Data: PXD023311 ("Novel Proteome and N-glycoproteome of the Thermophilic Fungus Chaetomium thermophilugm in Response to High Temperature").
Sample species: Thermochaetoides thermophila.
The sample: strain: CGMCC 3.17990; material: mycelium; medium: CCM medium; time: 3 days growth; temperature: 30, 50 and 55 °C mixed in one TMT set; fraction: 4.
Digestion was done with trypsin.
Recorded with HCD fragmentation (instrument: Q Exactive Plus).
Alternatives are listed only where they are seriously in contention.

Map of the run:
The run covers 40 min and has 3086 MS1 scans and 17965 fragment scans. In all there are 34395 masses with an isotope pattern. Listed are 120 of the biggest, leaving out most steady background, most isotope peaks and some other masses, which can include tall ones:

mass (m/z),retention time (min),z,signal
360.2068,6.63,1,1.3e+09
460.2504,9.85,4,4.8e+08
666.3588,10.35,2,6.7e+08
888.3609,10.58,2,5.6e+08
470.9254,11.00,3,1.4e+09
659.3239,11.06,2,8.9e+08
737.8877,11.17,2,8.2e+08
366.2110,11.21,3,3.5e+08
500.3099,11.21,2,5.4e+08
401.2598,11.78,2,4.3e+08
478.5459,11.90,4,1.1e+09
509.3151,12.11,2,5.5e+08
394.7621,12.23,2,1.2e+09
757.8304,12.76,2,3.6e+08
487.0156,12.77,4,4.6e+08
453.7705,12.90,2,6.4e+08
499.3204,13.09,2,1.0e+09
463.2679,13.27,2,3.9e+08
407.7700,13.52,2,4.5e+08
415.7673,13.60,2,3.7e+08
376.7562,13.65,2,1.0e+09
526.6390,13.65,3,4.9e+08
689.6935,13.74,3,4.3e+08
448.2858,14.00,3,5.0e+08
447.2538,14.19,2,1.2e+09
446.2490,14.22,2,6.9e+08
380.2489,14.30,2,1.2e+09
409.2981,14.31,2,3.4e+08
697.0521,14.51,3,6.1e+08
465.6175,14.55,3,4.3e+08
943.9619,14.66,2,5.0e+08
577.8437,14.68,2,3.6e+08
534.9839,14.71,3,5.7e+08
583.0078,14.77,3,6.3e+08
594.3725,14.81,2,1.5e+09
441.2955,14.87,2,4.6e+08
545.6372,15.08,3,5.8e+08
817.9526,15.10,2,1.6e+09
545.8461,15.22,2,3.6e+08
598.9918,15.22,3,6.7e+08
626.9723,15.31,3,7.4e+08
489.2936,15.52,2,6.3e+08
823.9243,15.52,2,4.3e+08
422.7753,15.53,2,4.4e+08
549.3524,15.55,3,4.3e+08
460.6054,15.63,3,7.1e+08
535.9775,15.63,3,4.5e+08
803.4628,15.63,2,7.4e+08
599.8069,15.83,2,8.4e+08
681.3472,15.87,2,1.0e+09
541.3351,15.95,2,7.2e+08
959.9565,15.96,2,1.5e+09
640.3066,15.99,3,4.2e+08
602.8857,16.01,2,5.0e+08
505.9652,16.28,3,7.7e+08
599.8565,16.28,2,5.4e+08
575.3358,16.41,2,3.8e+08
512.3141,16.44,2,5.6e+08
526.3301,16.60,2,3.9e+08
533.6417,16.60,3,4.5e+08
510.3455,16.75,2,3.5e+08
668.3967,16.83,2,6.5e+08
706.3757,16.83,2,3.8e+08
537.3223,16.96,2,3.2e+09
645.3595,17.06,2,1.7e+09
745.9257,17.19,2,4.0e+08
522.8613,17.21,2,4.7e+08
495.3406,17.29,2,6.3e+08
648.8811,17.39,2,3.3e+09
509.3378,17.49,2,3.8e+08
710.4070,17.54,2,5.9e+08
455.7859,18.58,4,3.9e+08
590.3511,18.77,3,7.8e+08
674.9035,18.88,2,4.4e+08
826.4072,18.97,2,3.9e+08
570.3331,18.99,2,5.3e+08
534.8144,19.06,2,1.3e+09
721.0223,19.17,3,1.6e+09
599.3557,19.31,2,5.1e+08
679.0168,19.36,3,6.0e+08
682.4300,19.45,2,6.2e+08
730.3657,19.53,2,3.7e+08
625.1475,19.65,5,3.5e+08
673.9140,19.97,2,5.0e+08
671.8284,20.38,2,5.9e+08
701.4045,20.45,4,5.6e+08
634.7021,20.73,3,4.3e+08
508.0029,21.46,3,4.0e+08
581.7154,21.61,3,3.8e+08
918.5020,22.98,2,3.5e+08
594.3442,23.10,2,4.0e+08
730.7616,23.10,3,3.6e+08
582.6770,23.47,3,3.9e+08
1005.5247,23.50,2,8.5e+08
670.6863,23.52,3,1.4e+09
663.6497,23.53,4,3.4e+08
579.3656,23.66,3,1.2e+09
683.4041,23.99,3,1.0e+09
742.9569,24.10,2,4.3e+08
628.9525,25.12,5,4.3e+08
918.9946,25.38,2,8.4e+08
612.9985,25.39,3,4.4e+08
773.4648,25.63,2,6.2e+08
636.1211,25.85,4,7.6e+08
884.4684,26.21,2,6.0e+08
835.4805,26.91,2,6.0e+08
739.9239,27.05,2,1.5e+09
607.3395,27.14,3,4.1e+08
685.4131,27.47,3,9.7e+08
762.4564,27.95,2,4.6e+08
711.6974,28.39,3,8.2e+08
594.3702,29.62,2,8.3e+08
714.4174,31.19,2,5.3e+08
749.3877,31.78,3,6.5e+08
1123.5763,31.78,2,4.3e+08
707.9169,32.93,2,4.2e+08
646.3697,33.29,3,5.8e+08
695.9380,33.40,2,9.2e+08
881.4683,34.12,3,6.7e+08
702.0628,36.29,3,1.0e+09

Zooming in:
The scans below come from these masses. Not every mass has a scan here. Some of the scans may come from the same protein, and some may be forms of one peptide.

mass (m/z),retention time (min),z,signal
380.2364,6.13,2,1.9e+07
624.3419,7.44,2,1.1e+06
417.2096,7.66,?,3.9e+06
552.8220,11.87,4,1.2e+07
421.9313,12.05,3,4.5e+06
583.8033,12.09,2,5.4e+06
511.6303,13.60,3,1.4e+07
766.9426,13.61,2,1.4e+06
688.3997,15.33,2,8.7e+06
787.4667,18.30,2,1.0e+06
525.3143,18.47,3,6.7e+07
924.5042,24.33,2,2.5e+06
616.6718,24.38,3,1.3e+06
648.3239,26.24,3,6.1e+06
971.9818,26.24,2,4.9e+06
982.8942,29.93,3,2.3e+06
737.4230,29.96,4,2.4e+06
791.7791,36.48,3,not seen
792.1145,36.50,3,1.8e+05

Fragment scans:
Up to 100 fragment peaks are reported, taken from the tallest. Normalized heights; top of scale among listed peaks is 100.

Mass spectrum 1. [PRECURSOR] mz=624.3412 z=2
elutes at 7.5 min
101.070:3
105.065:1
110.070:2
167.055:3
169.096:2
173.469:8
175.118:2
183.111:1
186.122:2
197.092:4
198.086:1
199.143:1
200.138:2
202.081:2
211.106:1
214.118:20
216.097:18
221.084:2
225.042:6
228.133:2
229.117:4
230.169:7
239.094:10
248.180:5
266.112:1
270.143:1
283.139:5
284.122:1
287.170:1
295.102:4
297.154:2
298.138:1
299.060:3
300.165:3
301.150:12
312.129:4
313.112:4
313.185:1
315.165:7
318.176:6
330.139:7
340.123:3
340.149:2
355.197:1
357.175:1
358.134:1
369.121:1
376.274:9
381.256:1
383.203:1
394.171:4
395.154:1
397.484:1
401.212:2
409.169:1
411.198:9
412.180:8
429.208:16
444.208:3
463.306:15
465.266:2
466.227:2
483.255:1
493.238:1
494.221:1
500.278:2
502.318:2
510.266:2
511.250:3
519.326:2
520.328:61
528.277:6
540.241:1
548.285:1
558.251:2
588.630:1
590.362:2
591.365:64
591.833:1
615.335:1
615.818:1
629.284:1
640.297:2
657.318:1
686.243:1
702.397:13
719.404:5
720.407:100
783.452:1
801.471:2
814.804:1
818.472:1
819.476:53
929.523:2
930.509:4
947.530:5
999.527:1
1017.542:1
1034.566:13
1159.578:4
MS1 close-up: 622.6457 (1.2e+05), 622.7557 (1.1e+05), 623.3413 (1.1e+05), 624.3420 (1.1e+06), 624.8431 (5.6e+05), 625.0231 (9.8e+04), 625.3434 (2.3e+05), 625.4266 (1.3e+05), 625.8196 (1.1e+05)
Proposed sequence: VNSQVEAGSK[TMT6plex] [confident, 99%]
Protein: Mitochondrial outer membrane protein porin (CTHT_0063120, G0SEB1, Chaetomium thermophilum)
Fragment assignments: 376.274 -> y1+ | 463.306 -> y2+ | 520.328 -> y3+ | 591.365 -> y4+ | 720.407 -> y5+ | 819.476 -> y6+ | 947.530 -> y7+ | 1034.566 -> y8+ | 214.118 -> b2+ | 301.150 -> b3+ | 429.208 -> b4+ | 528.277 -> b5+ | 657.318 -> b6+ | 502.318 -> y3-H2O+ | 702.397 -> y5-H2O+ | 801.471 -> y6-H2O+ | 929.523 -> y7-H2O+ | 930.509 -> y7-NH3+ | 465.266 -> y7-H2O++ | 1017.542 -> y8-NH3+ | 197.092 -> b2-NH3+ | 283.139 -> b3-H2O+ | 284.122 -> b3-NH3+ | 411.198 -> b4-H2O+ | 412.180 -> b4-NH3+ | 510.266 -> b5-H2O+ | 511.250 -> b5-NH3+ | 640.297 -> b6-NH3+ | 186.122 -> a2+ | 401.212 -> a4+ | 500.278 -> a5+ | 615.335 -> prec-H2O++ | 198.086 -> int(SQ-H2O) | 200.138 -> int(QV-CO) | 202.081 -> int(NS) | 211.106 -> int(VE-H2O) | 216.097 -> int(SQ) | 228.133 -> int(QV) | 229.117 -> int(VE) | 297.154 -> int(SQV-H2O) | 312.129 -> int(NSQ-H2O) | 315.165 -> int(SQV) | 330.139 -> int(NSQ) | 357.175 -> int(QVE) | 444.208 -> int(SQVE) | 101.070 -> Q immonium | 230.169 -> cleaved tag

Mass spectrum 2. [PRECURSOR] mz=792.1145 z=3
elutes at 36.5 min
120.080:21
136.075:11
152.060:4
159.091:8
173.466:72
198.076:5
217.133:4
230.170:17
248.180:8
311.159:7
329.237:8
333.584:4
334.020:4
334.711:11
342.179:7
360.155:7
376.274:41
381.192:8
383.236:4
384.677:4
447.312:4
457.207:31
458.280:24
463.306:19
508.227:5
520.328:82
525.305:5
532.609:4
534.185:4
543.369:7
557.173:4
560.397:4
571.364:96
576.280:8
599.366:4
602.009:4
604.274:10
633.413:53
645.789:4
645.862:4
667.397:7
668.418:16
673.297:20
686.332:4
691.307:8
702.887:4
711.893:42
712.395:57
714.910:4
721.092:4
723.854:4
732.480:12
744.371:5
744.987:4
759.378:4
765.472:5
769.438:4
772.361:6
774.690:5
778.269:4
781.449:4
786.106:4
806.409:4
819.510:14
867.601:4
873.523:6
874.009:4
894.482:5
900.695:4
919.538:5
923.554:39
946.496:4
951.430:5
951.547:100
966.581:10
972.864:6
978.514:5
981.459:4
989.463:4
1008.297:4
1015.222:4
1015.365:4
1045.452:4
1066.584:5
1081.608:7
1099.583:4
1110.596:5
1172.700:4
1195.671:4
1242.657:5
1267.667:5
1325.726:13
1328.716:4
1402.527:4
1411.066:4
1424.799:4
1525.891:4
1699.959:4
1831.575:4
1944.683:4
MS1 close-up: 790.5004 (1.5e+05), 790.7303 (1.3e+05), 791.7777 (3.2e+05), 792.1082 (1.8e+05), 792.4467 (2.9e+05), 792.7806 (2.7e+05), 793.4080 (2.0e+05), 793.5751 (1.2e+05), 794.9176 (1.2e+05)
Proposed sequence: [TMT6plex]-VELPPWPPFDFSVLGSK[TMT6plex] via the M+1 peak [confident, 99%]
Protein: Uncharacterized protein (CTHT_0012030, G0S119, Chaetomium thermophilum)
Fragment assignments: 376.274 -> y1+ | 463.306 -> y2+ | 520.328 -> y3+ | 633.413 -> y4+ | 732.480 -> y5+ | 819.510 -> y6+ | 966.581 -> y7+ | 1081.608 -> y8+ | 1325.726 -> y10+ | 711.893 -> y11++ | 329.237 -> b1+ | 458.280 -> b2+ | 571.364 -> b3+ | 668.418 -> b4+ | 765.472 -> b5+ | 951.547 -> b6+ | 702.887 -> y11-H2O++ | 543.369 -> a3+ | 923.554 -> a6+ | 786.106 -> prec-NH3+++ | 342.179 -> int(PPF) | 360.155 -> int(PFD) | 381.192 -> int(PPW) | 457.207 -> int(PPFD) | 604.274 -> int(PPFDF) | 691.307 -> int(PPFDFS) | 120.080 -> F immonium | 159.091 -> W immonium | 230.170 -> cleaved tag | 712.395 -> y11++ iso1

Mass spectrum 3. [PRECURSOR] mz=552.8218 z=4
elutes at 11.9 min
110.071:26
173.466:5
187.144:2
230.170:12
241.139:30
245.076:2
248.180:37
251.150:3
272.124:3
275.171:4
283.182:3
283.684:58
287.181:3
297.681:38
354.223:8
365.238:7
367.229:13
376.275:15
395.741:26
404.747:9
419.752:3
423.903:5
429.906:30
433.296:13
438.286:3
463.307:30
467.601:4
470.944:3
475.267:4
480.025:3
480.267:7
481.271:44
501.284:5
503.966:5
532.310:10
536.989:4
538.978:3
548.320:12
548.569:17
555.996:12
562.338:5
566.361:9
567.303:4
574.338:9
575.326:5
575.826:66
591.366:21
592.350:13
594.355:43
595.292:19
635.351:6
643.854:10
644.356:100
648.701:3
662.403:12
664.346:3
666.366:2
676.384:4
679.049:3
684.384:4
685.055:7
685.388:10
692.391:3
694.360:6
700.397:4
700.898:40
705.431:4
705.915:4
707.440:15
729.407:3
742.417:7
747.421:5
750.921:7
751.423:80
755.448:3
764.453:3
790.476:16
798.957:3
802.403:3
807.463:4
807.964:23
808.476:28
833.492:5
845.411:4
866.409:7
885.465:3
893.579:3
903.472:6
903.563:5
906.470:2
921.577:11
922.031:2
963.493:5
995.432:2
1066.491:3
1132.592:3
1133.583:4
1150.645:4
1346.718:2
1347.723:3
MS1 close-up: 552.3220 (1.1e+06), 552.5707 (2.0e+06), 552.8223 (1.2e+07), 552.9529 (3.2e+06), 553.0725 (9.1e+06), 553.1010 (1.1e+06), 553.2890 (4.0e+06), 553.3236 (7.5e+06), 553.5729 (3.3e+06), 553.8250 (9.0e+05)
Proposed sequence: not identified

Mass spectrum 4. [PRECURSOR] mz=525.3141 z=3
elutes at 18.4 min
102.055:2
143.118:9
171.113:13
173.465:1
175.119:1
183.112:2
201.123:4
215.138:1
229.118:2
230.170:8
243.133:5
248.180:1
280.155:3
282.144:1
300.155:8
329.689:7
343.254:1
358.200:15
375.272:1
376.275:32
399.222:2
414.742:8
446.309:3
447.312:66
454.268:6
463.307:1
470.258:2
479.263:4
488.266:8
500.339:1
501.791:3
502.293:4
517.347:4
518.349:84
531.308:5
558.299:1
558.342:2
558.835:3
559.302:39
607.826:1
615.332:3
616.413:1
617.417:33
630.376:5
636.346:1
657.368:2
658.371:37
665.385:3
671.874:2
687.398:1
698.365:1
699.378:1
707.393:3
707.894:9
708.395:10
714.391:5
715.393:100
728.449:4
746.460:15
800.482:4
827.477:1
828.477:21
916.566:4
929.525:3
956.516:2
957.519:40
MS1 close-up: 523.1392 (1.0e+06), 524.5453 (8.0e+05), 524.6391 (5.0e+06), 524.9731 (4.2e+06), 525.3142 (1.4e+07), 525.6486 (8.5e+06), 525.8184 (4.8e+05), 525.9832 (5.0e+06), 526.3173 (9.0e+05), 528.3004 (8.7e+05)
Proposed sequence: [TMT6plex]-SGNAVGLEVAAK[TMT6plex] [confident, 99%]
Protein: Mitochondrial outer membrane protein porin (CTHT_0063120, G0SEB1, Chaetomium thermophilum)
Fragment assignments: 376.275 -> y1+ | 447.312 -> y2+ | 518.349 -> y3+ | 617.417 -> y4+ | 746.460 -> y5+ | 916.566 -> y7+ | 488.266 -> b3+ | 559.302 -> b4+ | 658.371 -> b5+ | 715.393 -> b6+ | 828.477 -> b7+ | 957.519 -> b8+ | 500.339 -> y3-H2O+ | 728.449 -> y5-H2O+ | 470.258 -> b3-H2O+ | 698.365 -> b6-NH3+ | 531.308 -> a4+ | 630.376 -> a5+ | 687.398 -> a6+ | 800.482 -> a7+ | 929.525 -> a8+ | 143.118 -> int(AV-CO) | 171.113 -> int(AV) | 201.123 -> int(EV-CO) | 215.138 -> int(LE-CO) | 229.118 -> int(EV) | 243.133 -> int(LE) | 282.144 -> int(GLE-H2O) | 300.155 -> int(GLE) | 399.222 -> int(VGLE) | 102.055 -> E immonium | 230.170 -> cleaved tag

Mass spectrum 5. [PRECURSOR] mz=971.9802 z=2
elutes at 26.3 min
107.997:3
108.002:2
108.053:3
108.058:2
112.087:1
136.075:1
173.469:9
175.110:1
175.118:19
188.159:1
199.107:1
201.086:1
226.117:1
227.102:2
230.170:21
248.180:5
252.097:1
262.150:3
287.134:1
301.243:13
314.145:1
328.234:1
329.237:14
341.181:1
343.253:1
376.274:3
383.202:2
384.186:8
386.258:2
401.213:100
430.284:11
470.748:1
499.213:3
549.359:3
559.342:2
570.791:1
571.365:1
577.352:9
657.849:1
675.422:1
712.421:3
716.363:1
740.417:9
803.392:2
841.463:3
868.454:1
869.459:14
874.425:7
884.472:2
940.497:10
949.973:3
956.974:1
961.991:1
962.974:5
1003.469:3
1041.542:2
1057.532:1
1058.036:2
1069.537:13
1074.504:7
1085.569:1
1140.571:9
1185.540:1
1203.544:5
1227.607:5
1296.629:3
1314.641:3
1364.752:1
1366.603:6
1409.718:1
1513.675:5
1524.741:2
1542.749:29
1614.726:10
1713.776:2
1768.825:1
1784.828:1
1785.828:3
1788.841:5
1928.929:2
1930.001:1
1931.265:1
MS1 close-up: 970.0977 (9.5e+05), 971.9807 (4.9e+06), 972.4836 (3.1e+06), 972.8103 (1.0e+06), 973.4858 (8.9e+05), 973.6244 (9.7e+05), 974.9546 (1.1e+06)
Proposed sequence: [TMT6plex]-VTFYEAEASSIDPER [confident, 99%]
Protein: NADH:ubiquinone reductase (non-electrogenic) (CTHT_0027180, G0S6X2, Chaetomium thermophilum)
Fragment assignments: 175.118 -> y1+ | 401.213 -> y3+ | 716.363 -> y6+ | 803.392 -> y7+ | 874.425 -> y8+ | 1003.469 -> y9+ | 1074.504 -> y10+ | 1203.544 -> y11+ | 1366.603 -> y12+ | 1513.675 -> y13+ | 1614.726 -> y14+ | 329.237 -> b1+ | 430.284 -> b2+ | 577.352 -> b3+ | 740.417 -> b4+ | 869.459 -> b5+ | 940.497 -> b6+ | 1069.537 -> b7+ | 1140.571 -> b8+ | 1227.607 -> b9+ | 1314.641 -> b10+ | 1542.749 -> b12+ | 287.134 -> y2-NH3+ | 383.202 -> y3-H2O+ | 384.186 -> y3-NH3+ | 499.213 -> y4-NH3+ | 1185.540 -> y11-H2O+ | 559.342 -> b3-H2O+ | 1296.629 -> b10-H2O+ | 1409.718 -> b11-H2O+ | 1524.741 -> b12-H2O+ | 301.243 -> a1+ | 549.359 -> a3+ | 712.421 -> a4+ | 841.463 -> a5+ | 1041.542 -> a7+ | 962.974 -> prec-H2O++ | 199.107 -> int(PE-CO) | 201.086 -> int(EA) | 227.102 -> int(PE) | 112.087 -> R-NH3 immonium | 136.075 -> Y immonium | 230.170 -> cleaved tag

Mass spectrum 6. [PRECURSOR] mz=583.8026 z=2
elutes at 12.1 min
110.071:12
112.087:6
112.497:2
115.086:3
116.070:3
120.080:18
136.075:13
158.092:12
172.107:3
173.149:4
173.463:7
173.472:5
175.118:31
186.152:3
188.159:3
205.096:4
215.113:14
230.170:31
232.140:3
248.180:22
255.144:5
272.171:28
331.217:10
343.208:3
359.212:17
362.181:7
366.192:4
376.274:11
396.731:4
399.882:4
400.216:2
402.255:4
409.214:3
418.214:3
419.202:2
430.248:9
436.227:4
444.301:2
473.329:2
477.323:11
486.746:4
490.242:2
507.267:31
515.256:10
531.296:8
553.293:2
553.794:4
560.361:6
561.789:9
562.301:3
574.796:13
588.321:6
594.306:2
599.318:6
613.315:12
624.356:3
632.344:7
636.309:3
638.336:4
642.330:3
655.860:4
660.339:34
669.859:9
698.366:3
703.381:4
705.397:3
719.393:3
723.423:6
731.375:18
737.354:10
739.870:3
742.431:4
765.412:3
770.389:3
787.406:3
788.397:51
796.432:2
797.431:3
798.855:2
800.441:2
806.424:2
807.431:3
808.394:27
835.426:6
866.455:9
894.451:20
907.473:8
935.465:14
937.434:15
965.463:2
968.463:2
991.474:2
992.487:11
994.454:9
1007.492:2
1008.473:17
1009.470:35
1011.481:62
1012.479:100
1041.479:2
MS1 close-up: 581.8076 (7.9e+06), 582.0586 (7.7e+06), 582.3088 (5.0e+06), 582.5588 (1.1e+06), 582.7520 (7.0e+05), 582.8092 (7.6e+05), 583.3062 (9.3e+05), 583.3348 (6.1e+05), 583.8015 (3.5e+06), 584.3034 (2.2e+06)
Proposed sequence: [TMT6plex]-EATEAGFGR [confident, 99%]
Protein: Uncharacterized protein (CTHT_0021180, G0S8B8, Chaetomium thermophilum)
Fragment assignments: 175.118 -> y1+ | 232.140 -> y2+ | 436.227 -> y4+ | 507.267 -> y5+ | 636.309 -> y6+ | 737.354 -> y7+ | 808.394 -> y8+ | 359.212 -> b1+ | 430.248 -> b2+ | 531.296 -> b3+ | 660.339 -> b4+ | 731.375 -> b5+ | 788.397 -> b6+ | 935.465 -> b7+ | 992.487 -> b8+ | 158.092 -> y1-NH3+ | 215.113 -> y2-NH3+ | 362.181 -> y3-NH3+ | 419.202 -> y4-NH3+ | 490.242 -> y5-NH3+ | 642.330 -> b4-H2O+ | 770.389 -> b6-H2O+ | 331.217 -> a1+ | 402.255 -> a2+ | 632.344 -> a4+ | 703.381 -> a5+ | 907.473 -> a7+ | 574.796 -> prec-H2O++ | 112.087 -> R-NH3 immonium | 120.080 -> F immonium | 230.170 -> cleaved tag

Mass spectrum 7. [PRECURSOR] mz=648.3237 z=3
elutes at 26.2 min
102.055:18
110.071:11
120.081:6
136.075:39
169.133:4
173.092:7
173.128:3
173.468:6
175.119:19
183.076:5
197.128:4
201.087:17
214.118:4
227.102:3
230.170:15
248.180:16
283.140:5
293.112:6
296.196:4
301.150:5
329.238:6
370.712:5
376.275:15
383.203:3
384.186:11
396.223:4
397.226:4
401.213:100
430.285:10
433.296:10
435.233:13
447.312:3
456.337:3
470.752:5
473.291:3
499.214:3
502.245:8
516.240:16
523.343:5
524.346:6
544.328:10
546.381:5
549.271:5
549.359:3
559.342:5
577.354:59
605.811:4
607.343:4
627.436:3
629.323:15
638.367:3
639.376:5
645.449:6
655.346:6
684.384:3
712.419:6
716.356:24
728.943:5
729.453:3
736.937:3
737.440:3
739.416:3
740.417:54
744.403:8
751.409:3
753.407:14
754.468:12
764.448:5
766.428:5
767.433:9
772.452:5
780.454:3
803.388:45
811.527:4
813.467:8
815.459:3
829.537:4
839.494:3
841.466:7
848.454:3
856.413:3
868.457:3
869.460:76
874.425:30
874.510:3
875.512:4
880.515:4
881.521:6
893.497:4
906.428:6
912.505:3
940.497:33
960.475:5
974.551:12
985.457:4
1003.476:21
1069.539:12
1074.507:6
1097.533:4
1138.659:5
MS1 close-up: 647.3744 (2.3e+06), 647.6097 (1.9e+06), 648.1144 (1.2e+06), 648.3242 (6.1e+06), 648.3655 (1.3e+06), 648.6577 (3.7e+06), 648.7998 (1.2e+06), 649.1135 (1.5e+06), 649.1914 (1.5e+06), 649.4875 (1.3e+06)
Same neutral mass as scan 5, in a different charge state and at about the same time. Shared peaks include that scan's b7+, y1+, y3+, y6+, y7+, y8+, y9+ and y10+.
Proposed sequence: [TMT6plex]-VTFYEAEASSIDPER [confident, 99%]
Protein: NADH:ubiquinone reductase (non-electrogenic) (CTHT_0027180, G0S6X2, Chaetomium thermophilum)
Fragment assignments: 175.119 -> y1+ | 401.213 -> y3+ | 516.240 -> y4+ | 629.323 -> y5+ | 716.356 -> y6+ | 803.388 -> y7+ | 874.425 -> y8+ | 1003.476 -> y9+ | 1074.507 -> y10+ | 329.238 -> b1+ | 430.285 -> b2+ | 577.354 -> b3+ | 740.417 -> b4+ | 869.460 -> b5+ | 940.497 -> b6+ | 1069.539 -> b7+ | 383.203 -> y3-H2O+ | 384.186 -> y3-NH3+ | 499.214 -> y4-NH3+ | 856.413 -> y8-H2O+ | 985.457 -> y9-H2O+ | 559.342 -> b3-H2O+ | 549.359 -> a3+ | 712.419 -> a4+ | 841.466 -> a5+ | 912.505 -> a6+ | 173.092 -> int(EA-CO) | 183.076 -> int(EA-H2O) | 201.087 -> int(EA) | 227.102 -> int(PE) | 293.112 -> int(YE) | 102.055 -> E immonium | 120.081 -> F immonium | 136.075 -> Y immonium | 230.170 -> cleaved tag

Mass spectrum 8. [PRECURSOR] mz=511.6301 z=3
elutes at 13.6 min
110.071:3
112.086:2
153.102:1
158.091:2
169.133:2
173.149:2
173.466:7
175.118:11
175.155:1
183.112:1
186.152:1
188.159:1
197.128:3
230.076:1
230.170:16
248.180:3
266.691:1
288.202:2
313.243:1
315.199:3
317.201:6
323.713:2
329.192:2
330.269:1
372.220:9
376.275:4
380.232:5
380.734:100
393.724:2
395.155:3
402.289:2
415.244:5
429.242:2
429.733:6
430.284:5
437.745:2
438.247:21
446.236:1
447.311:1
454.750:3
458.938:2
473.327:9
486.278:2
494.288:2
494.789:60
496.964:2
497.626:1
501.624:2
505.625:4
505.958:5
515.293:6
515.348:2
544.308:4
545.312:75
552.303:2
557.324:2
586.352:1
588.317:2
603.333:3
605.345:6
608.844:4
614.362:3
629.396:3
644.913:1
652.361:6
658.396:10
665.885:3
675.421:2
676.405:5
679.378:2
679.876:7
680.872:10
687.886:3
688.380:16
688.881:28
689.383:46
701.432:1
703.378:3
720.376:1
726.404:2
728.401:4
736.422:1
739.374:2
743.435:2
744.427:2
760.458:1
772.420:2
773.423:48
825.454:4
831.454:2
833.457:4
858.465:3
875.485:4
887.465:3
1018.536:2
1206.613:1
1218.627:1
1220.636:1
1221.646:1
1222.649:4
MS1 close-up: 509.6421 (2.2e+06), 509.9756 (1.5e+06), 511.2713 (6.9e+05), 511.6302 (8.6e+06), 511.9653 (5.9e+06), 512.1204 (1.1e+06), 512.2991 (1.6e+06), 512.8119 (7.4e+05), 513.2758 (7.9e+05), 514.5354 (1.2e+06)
Proposed sequence: [TMT6plex]-SLDIN[Deamidated]NNK[TMT6plex]R [confident, 99%]
Protein: Putative cell wall protein (CTHT_0063570, G0SEF6, Chaetomium thermophilum)
Fragment assignments: 175.118 -> y1+ | 266.691 -> y2++ | 323.713 -> y3++ | 760.458 -> y4+ | 380.734 -> y4++ | 875.485 -> y5+ | 438.247 -> y5++ | 494.789 -> y6++ | 552.303 -> y7++ | 608.844 -> y8++ | 317.201 -> b1+ | 430.284 -> b2+ | 545.312 -> b3+ | 658.396 -> b4+ | 773.423 -> b5+ | 887.465 -> b6+ | 158.091 -> y1-NH3+ | 515.348 -> y2-NH3+ | 629.396 -> y3-NH3+ | 315.199 -> y3-NH3++ | 743.435 -> y4-NH3+ | 372.220 -> y4-NH3++ | 858.465 -> y5-NH3+ | 429.733 -> y5-NH3++ | 486.278 -> y6-NH3++ | 402.289 -> a2+ | 505.625 -> prec-H2O+++ | 505.958 -> prec-NH3+++ | 230.076 -> int(N[Deamidated]N) | 586.352 -> int(NNK[TMT6plex]) | 112.086 -> R-NH3 immonium | 230.170 -> cleaved tag

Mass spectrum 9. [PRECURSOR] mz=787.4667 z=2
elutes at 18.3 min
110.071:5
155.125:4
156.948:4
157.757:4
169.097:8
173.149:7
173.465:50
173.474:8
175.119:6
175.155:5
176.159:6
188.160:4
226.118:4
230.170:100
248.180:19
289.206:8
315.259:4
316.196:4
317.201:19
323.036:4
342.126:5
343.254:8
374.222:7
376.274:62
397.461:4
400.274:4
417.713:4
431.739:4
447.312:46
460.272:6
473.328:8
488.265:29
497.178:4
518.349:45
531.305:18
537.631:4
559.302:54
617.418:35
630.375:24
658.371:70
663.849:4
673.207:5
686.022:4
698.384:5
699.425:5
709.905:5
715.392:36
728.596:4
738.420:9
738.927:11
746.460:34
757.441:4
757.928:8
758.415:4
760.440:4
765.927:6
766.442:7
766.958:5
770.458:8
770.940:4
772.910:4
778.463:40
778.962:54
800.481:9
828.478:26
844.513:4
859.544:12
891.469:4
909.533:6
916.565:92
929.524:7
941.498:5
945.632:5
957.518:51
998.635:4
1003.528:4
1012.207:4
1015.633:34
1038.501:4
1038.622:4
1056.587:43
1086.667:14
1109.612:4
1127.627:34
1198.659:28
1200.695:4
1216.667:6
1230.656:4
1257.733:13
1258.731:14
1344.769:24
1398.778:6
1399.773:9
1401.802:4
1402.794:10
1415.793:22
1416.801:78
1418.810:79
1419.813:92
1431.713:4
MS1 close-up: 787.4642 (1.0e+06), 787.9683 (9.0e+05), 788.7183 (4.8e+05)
Same neutral mass as scan 4, at another charge and at about the same time. Shared peaks include scan 4's b7+, b8+, y1+, y2+, y3+, y4+, y5+ and y7+.
Proposed sequence: [TMT6plex]-SGNAVGLEVAAK[TMT6plex] [confident, 99%]
Protein: Mitochondrial outer membrane protein porin (CTHT_0063120, G0SEB1, Chaetomium thermophilum)
Fragment assignments: 376.274 -> y1+ | 447.312 -> y2+ | 518.349 -> y3+ | 617.418 -> y4+ | 746.460 -> y5+ | 859.544 -> y6+ | 916.565 -> y7+ | 1015.633 -> y8+ | 1086.667 -> y9+ | 1257.733 -> y11+ | 317.201 -> b1+ | 374.222 -> b2+ | 488.265 -> b3+ | 559.302 -> b4+ | 658.371 -> b5+ | 715.392 -> b6+ | 828.478 -> b7+ | 957.518 -> b8+ | 1056.587 -> b9+ | 1127.627 -> b10+ | 1198.659 -> b11+ | 1109.612 -> b10-H2O+ | 289.206 -> a1+ | 460.272 -> a3+ | 531.305 -> a4+ | 630.375 -> a5+ | 800.481 -> a7+ | 929.524 -> a8+ | 778.463 -> prec-H2O++ | 230.170 -> cleaved tag | 778.962 -> prec-H2O++ iso1 | 1258.731 -> y11+ iso1

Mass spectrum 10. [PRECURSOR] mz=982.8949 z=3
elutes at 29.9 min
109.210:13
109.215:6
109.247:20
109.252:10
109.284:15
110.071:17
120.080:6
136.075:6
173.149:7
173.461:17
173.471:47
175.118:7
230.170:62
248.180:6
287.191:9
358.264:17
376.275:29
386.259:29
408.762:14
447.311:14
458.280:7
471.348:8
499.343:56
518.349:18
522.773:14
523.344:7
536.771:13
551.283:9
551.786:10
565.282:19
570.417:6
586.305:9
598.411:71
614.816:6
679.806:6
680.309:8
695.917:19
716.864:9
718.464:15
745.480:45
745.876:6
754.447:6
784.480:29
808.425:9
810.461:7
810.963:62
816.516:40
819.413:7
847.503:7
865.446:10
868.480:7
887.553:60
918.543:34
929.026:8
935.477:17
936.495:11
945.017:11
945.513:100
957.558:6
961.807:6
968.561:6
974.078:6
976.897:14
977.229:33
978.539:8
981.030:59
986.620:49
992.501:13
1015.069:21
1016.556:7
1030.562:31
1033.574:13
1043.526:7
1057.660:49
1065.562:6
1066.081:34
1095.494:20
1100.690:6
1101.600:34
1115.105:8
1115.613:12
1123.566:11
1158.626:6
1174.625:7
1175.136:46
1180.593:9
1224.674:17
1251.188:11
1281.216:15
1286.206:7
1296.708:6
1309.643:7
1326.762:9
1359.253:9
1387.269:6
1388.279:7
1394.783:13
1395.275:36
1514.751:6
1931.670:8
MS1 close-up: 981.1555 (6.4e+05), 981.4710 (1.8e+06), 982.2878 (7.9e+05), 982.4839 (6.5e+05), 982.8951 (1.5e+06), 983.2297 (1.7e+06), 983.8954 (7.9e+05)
Proposed sequence: [TMT6plex]-GVLVFAAVAPGDTEK[TMT6plex]DAESLAAK[TMT6plex] [confident, 99%]
Protein: D-aminoacyl-tRNA deacylase (CTHT_0046160, G0S9K0, Chaetomium thermophilum)
Fragment assignments: 376.275 -> y1+ | 447.311 -> y2+ | 518.349 -> y3+ | 718.464 -> y5+ | 847.503 -> y6+ | 918.543 -> y7+ | 1033.574 -> y8+ | 695.917 -> y9++ | 810.963 -> y11++ | 868.480 -> y12++ | 945.513 -> y14++ | 981.030 -> y15++ | 1030.562 -> y16++ | 1066.081 -> y17++ | 1101.600 -> y18++ | 1175.136 -> y19++ | 1224.674 -> y20++ | 1281.216 -> y21++ | 287.191 -> b1+ | 386.259 -> b2+ | 499.343 -> b3+ | 598.411 -> b4+ | 745.480 -> b5+ | 816.516 -> b6+ | 887.553 -> b7+ | 986.620 -> b8+ | 1057.660 -> b9+ | 1326.762 -> b12+ | 957.558 -> b15++ | 1015.069 -> b16++ | 1115.105 -> b18++ | 1158.626 -> b19++ | 1286.206 -> b22++ | 358.264 -> a2+ | 471.348 -> a3+ | 570.417 -> a4+ | 976.897 -> prec-H2O+++ | 120.080 -> F immonium | 230.170 -> cleaved tag | 977.229 -> prec-H2O+++ iso1 | 1115.613 -> b18++ iso1

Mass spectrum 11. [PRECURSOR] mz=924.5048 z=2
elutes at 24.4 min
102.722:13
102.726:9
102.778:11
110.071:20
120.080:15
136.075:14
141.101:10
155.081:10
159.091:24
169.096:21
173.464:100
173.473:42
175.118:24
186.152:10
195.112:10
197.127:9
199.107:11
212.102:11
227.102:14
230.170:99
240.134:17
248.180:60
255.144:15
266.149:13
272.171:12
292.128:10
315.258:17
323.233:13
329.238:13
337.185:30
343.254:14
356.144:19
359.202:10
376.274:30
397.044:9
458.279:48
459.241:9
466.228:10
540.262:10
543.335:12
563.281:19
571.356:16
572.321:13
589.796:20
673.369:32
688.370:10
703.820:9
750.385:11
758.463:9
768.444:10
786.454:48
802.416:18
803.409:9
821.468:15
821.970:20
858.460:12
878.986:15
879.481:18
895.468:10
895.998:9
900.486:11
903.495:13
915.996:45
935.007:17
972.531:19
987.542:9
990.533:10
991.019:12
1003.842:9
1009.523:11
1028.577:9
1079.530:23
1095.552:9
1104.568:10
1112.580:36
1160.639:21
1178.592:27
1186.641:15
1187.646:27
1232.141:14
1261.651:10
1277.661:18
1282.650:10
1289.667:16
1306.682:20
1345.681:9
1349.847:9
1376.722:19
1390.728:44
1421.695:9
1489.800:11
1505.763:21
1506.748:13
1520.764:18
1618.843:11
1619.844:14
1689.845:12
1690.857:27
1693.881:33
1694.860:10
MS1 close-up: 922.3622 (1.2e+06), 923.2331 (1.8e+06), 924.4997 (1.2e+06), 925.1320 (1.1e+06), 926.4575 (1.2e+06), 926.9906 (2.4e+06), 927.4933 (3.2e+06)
Proposed sequence: [TMT6plex]-LDTENYNVVVISPR [confident, 99%]
Protein: NADH:ubiquinone reductase (non-electrogenic) (CTHT_0027180, G0S6X2, Chaetomium thermophilum)
Fragment assignments: 175.118 -> y1+ | 272.171 -> y2+ | 359.202 -> y3+ | 571.356 -> y5+ | 1160.639 -> y10+ | 1289.667 -> y11+ | 1390.728 -> y12+ | 1505.763 -> y13+ | 343.254 -> b1+ | 458.279 -> b2+ | 688.370 -> b4+ | 802.416 -> b5+ | 1079.530 -> b7+ | 1178.592 -> b8+ | 1277.661 -> b9+ | 1376.722 -> b10+ | 1489.800 -> b11+ | 255.144 -> y2-NH3+ | 1028.577 -> y9-H2O+ | 315.258 -> a1+ | 915.996 -> prec-NH3++ | 136.075 -> Y immonium | 230.170 -> cleaved tag

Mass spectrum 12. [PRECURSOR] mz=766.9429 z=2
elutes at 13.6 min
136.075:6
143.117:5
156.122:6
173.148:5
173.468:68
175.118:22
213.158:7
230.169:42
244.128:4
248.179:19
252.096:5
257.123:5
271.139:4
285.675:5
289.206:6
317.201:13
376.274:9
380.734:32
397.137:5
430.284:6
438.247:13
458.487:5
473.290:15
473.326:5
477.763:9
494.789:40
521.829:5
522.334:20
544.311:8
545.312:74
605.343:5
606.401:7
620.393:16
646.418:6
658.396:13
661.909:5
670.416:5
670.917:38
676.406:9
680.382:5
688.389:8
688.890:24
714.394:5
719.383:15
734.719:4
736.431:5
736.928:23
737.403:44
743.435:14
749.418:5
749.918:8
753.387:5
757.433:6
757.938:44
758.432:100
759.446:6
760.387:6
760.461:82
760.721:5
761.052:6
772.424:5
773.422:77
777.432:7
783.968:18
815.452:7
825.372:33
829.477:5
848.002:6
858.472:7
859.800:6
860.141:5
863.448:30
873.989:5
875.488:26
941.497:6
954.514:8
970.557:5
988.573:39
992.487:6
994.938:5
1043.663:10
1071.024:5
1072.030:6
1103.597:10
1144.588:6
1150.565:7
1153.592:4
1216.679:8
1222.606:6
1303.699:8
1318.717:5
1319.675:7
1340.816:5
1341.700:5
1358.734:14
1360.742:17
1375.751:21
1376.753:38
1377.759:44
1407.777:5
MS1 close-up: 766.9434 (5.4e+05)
Same neutral mass as scan 8, in a different charge state and at about the same time. The peaks in common include scan 8's b4+, b5+, y1+, y4+, y4++, y5+, y5++ and y6++.
Proposed sequence: [TMT6plex]-SLDIN[Deamidated]NNK[TMT6plex]R [confident, 99%]
Protein: Putative cell wall protein (CTHT_0063570, G0SEF6, Chaetomium thermophilum)
Fragment assignments: 175.118 -> y1+ | 646.418 -> y3+ | 760.461 -> y4+ | 380.734 -> y4++ | 875.488 -> y5+ | 438.247 -> y5++ | 988.573 -> y6+ | 494.789 -> y6++ | 1103.597 -> y7+ | 1216.679 -> y8+ | 317.201 -> b1+ | 430.284 -> b2+ | 545.312 -> b3+ | 658.396 -> b4+ | 773.422 -> b5+ | 743.435 -> y4-NH3+ | 289.206 -> a1+ | 757.938 -> prec-H2O++ | 758.432 -> prec-NH3++ | 230.169 -> cleaved tag

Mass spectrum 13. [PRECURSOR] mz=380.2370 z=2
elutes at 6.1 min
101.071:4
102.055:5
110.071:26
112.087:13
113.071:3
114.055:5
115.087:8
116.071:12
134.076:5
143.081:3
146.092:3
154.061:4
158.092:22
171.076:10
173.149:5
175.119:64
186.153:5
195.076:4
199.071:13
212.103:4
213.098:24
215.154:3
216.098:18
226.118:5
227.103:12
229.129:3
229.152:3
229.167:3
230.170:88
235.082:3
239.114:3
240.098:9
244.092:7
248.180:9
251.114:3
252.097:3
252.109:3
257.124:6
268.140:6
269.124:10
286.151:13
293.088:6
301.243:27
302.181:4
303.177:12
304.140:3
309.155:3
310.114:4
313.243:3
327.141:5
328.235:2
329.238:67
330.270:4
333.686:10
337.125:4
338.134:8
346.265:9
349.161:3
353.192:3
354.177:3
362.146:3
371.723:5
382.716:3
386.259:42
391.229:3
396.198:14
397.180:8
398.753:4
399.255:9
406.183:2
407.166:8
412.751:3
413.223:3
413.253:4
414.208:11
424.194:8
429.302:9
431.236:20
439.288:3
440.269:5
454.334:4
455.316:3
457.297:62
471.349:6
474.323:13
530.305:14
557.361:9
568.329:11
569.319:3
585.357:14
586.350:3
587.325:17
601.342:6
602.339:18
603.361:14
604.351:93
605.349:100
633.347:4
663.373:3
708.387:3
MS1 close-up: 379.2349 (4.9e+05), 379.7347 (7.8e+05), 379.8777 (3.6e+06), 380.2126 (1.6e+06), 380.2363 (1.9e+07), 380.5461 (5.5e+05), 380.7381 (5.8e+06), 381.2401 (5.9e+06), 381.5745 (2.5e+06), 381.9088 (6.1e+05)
Proposed sequence: not identified

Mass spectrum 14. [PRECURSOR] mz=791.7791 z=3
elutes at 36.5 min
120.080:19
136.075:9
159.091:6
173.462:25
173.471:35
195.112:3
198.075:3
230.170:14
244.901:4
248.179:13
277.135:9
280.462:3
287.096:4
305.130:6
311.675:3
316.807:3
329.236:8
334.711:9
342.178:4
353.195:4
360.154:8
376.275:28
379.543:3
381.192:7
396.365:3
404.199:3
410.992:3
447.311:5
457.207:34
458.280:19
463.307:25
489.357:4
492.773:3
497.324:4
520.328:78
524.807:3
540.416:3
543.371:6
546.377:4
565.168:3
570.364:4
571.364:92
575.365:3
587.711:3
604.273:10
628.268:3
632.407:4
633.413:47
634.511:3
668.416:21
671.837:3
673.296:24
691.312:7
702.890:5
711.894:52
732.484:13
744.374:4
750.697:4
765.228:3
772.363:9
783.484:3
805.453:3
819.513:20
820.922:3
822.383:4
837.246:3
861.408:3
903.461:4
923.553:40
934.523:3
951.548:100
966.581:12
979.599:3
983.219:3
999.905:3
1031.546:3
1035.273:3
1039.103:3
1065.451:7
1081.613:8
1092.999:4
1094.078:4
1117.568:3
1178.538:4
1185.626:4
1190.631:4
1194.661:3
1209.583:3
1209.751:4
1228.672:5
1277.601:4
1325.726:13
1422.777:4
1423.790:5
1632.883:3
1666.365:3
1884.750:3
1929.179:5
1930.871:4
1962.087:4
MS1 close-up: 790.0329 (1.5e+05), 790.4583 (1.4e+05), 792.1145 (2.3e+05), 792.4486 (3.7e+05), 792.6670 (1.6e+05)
Proposed sequence: [TMT6plex]-VELPPWPPFDFSVLGSK[TMT6plex] [confident, 99%]
Protein: Uncharacterized protein (CTHT_0012030, G0S119, Chaetomium thermophilum)
Fragment assignments: 376.275 -> y1+ | 463.307 -> y2+ | 520.328 -> y3+ | 633.413 -> y4+ | 732.484 -> y5+ | 819.513 -> y6+ | 966.581 -> y7+ | 1081.613 -> y8+ | 1228.672 -> y9+ | 1325.726 -> y10+ | 1422.777 -> y11+ | 711.894 -> y11++ | 329.236 -> b1+ | 458.280 -> b2+ | 571.364 -> b3+ | 668.416 -> b4+ | 951.548 -> b6+ | 702.890 -> y11-H2O++ | 543.371 -> a3+ | 923.553 -> a6+ | 195.112 -> int(PP) | 342.178 -> int(PPF) | 360.154 -> int(PFD) | 381.192 -> int(PPW) | 457.207 -> int(PPFD) | 604.273 -> int(PPFDF) | 120.080 -> F immonium | 159.091 -> W immonium | 230.170 -> cleaved tag | 1423.790 -> y11+ iso1

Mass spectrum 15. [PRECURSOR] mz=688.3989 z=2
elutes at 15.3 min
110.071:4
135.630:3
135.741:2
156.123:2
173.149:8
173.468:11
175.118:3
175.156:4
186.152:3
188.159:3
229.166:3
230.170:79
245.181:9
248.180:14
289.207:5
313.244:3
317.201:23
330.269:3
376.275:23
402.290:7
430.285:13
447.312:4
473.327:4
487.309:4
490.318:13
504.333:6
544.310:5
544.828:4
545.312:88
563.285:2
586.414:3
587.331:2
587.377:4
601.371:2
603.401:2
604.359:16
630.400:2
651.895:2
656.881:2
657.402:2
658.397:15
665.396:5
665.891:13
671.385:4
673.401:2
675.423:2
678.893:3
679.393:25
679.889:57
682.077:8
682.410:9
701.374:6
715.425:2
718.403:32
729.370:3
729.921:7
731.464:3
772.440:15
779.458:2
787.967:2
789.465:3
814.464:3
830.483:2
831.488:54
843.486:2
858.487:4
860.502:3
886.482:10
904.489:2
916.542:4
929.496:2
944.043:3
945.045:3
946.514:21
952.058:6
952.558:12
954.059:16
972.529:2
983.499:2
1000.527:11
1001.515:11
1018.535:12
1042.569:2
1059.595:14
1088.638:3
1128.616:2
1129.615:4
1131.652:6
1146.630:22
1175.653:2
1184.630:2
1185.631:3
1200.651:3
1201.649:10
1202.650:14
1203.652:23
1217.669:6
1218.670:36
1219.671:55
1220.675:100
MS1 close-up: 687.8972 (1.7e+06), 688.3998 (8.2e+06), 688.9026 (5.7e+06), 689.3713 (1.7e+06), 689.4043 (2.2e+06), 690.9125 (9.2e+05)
Compared with scan 8, this peptide measures about 157.09 Da lighter. The peaks in common include that scan's b1+, b2+, b3+ and b4+. Shifted by that mass: scan 8's y5+ to 718.403 (y4+ here).
Proposed sequence: [TMT6plex]-SLDINNNK[TMT6plex] [confident, 99%]
Protein: Putative cell wall protein (CTHT_0063570, G0SEF6, Chaetomium thermophilum)
Fragment assignments: 376.275 -> y1+ | 490.318 -> y2+ | 604.359 -> y3+ | 718.403 -> y4+ | 831.488 -> y5+ | 946.514 -> y6+ | 1059.595 -> y7+ | 317.201 -> b1+ | 430.285 -> b2+ | 545.312 -> b3+ | 658.397 -> b4+ | 772.440 -> b5+ | 886.482 -> b6+ | 1000.527 -> b7+ | 587.331 -> y3-NH3+ | 701.374 -> y4-NH3+ | 814.464 -> y5-NH3+ | 929.496 -> y6-NH3+ | 1042.569 -> y7-NH3+ | 983.499 -> b7-NH3+ | 289.207 -> a1+ | 402.290 -> a2+ | 630.400 -> a4+ | 858.487 -> a6+ | 972.529 -> a7+ | 679.393 -> prec-H2O++ | 679.889 -> prec-NH3++ | 230.170 -> cleaved tag

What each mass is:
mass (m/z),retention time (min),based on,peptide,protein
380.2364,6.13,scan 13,unassigned,-
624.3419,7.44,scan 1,VNSQVEAGSK[TMT6plex],Mitochondrial outer membrane protein porin (G0SEB1)
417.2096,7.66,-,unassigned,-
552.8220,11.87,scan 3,unassigned,-
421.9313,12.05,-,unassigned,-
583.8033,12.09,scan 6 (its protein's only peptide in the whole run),[TMT6plex]-EATEAGFGR,Uncharacterized protein (G0S8B8) (rests on one peptide)
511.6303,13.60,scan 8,[TMT6plex]-SLDIN[Deamidated]NNK[TMT6plex]R,Putative cell wall protein (G0SEF6)
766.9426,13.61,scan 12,[TMT6plex]-SLDIN[Deamidated]NNK[TMT6plex]R,Putative cell wall protein (G0SEF6)
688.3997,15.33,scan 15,[TMT6plex]-SLDINNNK[TMT6plex],Putative cell wall protein (G0SEF6)
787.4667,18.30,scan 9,[TMT6plex]-SGNAVGLEVAAK[TMT6plex],Mitochondrial outer membrane protein porin (G0SEB1)
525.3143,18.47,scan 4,[TMT6plex]-SGNAVGLEVAAK[TMT6plex],Mitochondrial outer membrane protein porin (G0SEB1)
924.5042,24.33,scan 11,[TMT6plex]-LDTENYNVVVISPR,NADH:ubiquinone reductase (non-electrogenic) (G0S6X2)
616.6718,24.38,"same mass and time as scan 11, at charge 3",[TMT6plex]-LDTENYNVVVISPR,NADH:ubiquinone reductase (non-electrogenic) (G0S6X2)
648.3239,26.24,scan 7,[TMT6plex]-VTFYEAEASSIDPER,NADH:ubiquinone reductase (non-electrogenic) (G0S6X2)
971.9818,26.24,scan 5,[TMT6plex]-VTFYEAEASSIDPER,NADH:ubiquinone reductase (non-electrogenic) (G0S6X2)
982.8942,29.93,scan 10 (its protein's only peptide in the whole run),[TMT6plex]-GVLVFAAVAPGDTEK[TMT6plex]DAESLAAK[TMT6plex],D-aminoacyl-tRNA deacylase (G0S9K0) (rests on one peptide)
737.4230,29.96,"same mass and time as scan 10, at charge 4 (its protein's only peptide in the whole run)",[TMT6plex]-GVLVFAAVAPGDTEK[TMT6plex]DAESLAAK[TMT6plex],D-aminoacyl-tRNA deacylase (G0S9K0) (rests on one peptide)
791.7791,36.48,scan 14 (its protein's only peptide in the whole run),[TMT6plex]-VELPPWPPFDFSVLGSK[TMT6plex],Uncharacterized protein (G0S119) (rests on one peptide)
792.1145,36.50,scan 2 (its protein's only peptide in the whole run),[TMT6plex]-VELPPWPPFDFSVLGSK[TMT6plex] via the M+1 peak,Uncharacterized protein (G0S119) (rests on one peptide)

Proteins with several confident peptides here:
- Scans 1, 4 and 9: 2 peptides of Mitochondrial outer membrane protein porin (CTHT_0063120, G0SEB1, Chaetomium thermophilum). These scans cover residues 197-206 and 213-224 of its 283 residues.
- Scans 5, 7 and 11: 2 peptides of NADH:ubiquinone reductase (non-electrogenic) (CTHT_0027180, G0S6X2, Chaetomium thermophilum). These scans cover residues 134-147 and 184-198 of its 580 residues.
- Scans 8, 12 and 15: 2 peptides of Putative cell wall protein (CTHT_0063570, G0SEF6, Chaetomium thermophilum). These scans cover residues 155-163 of its 400 residues.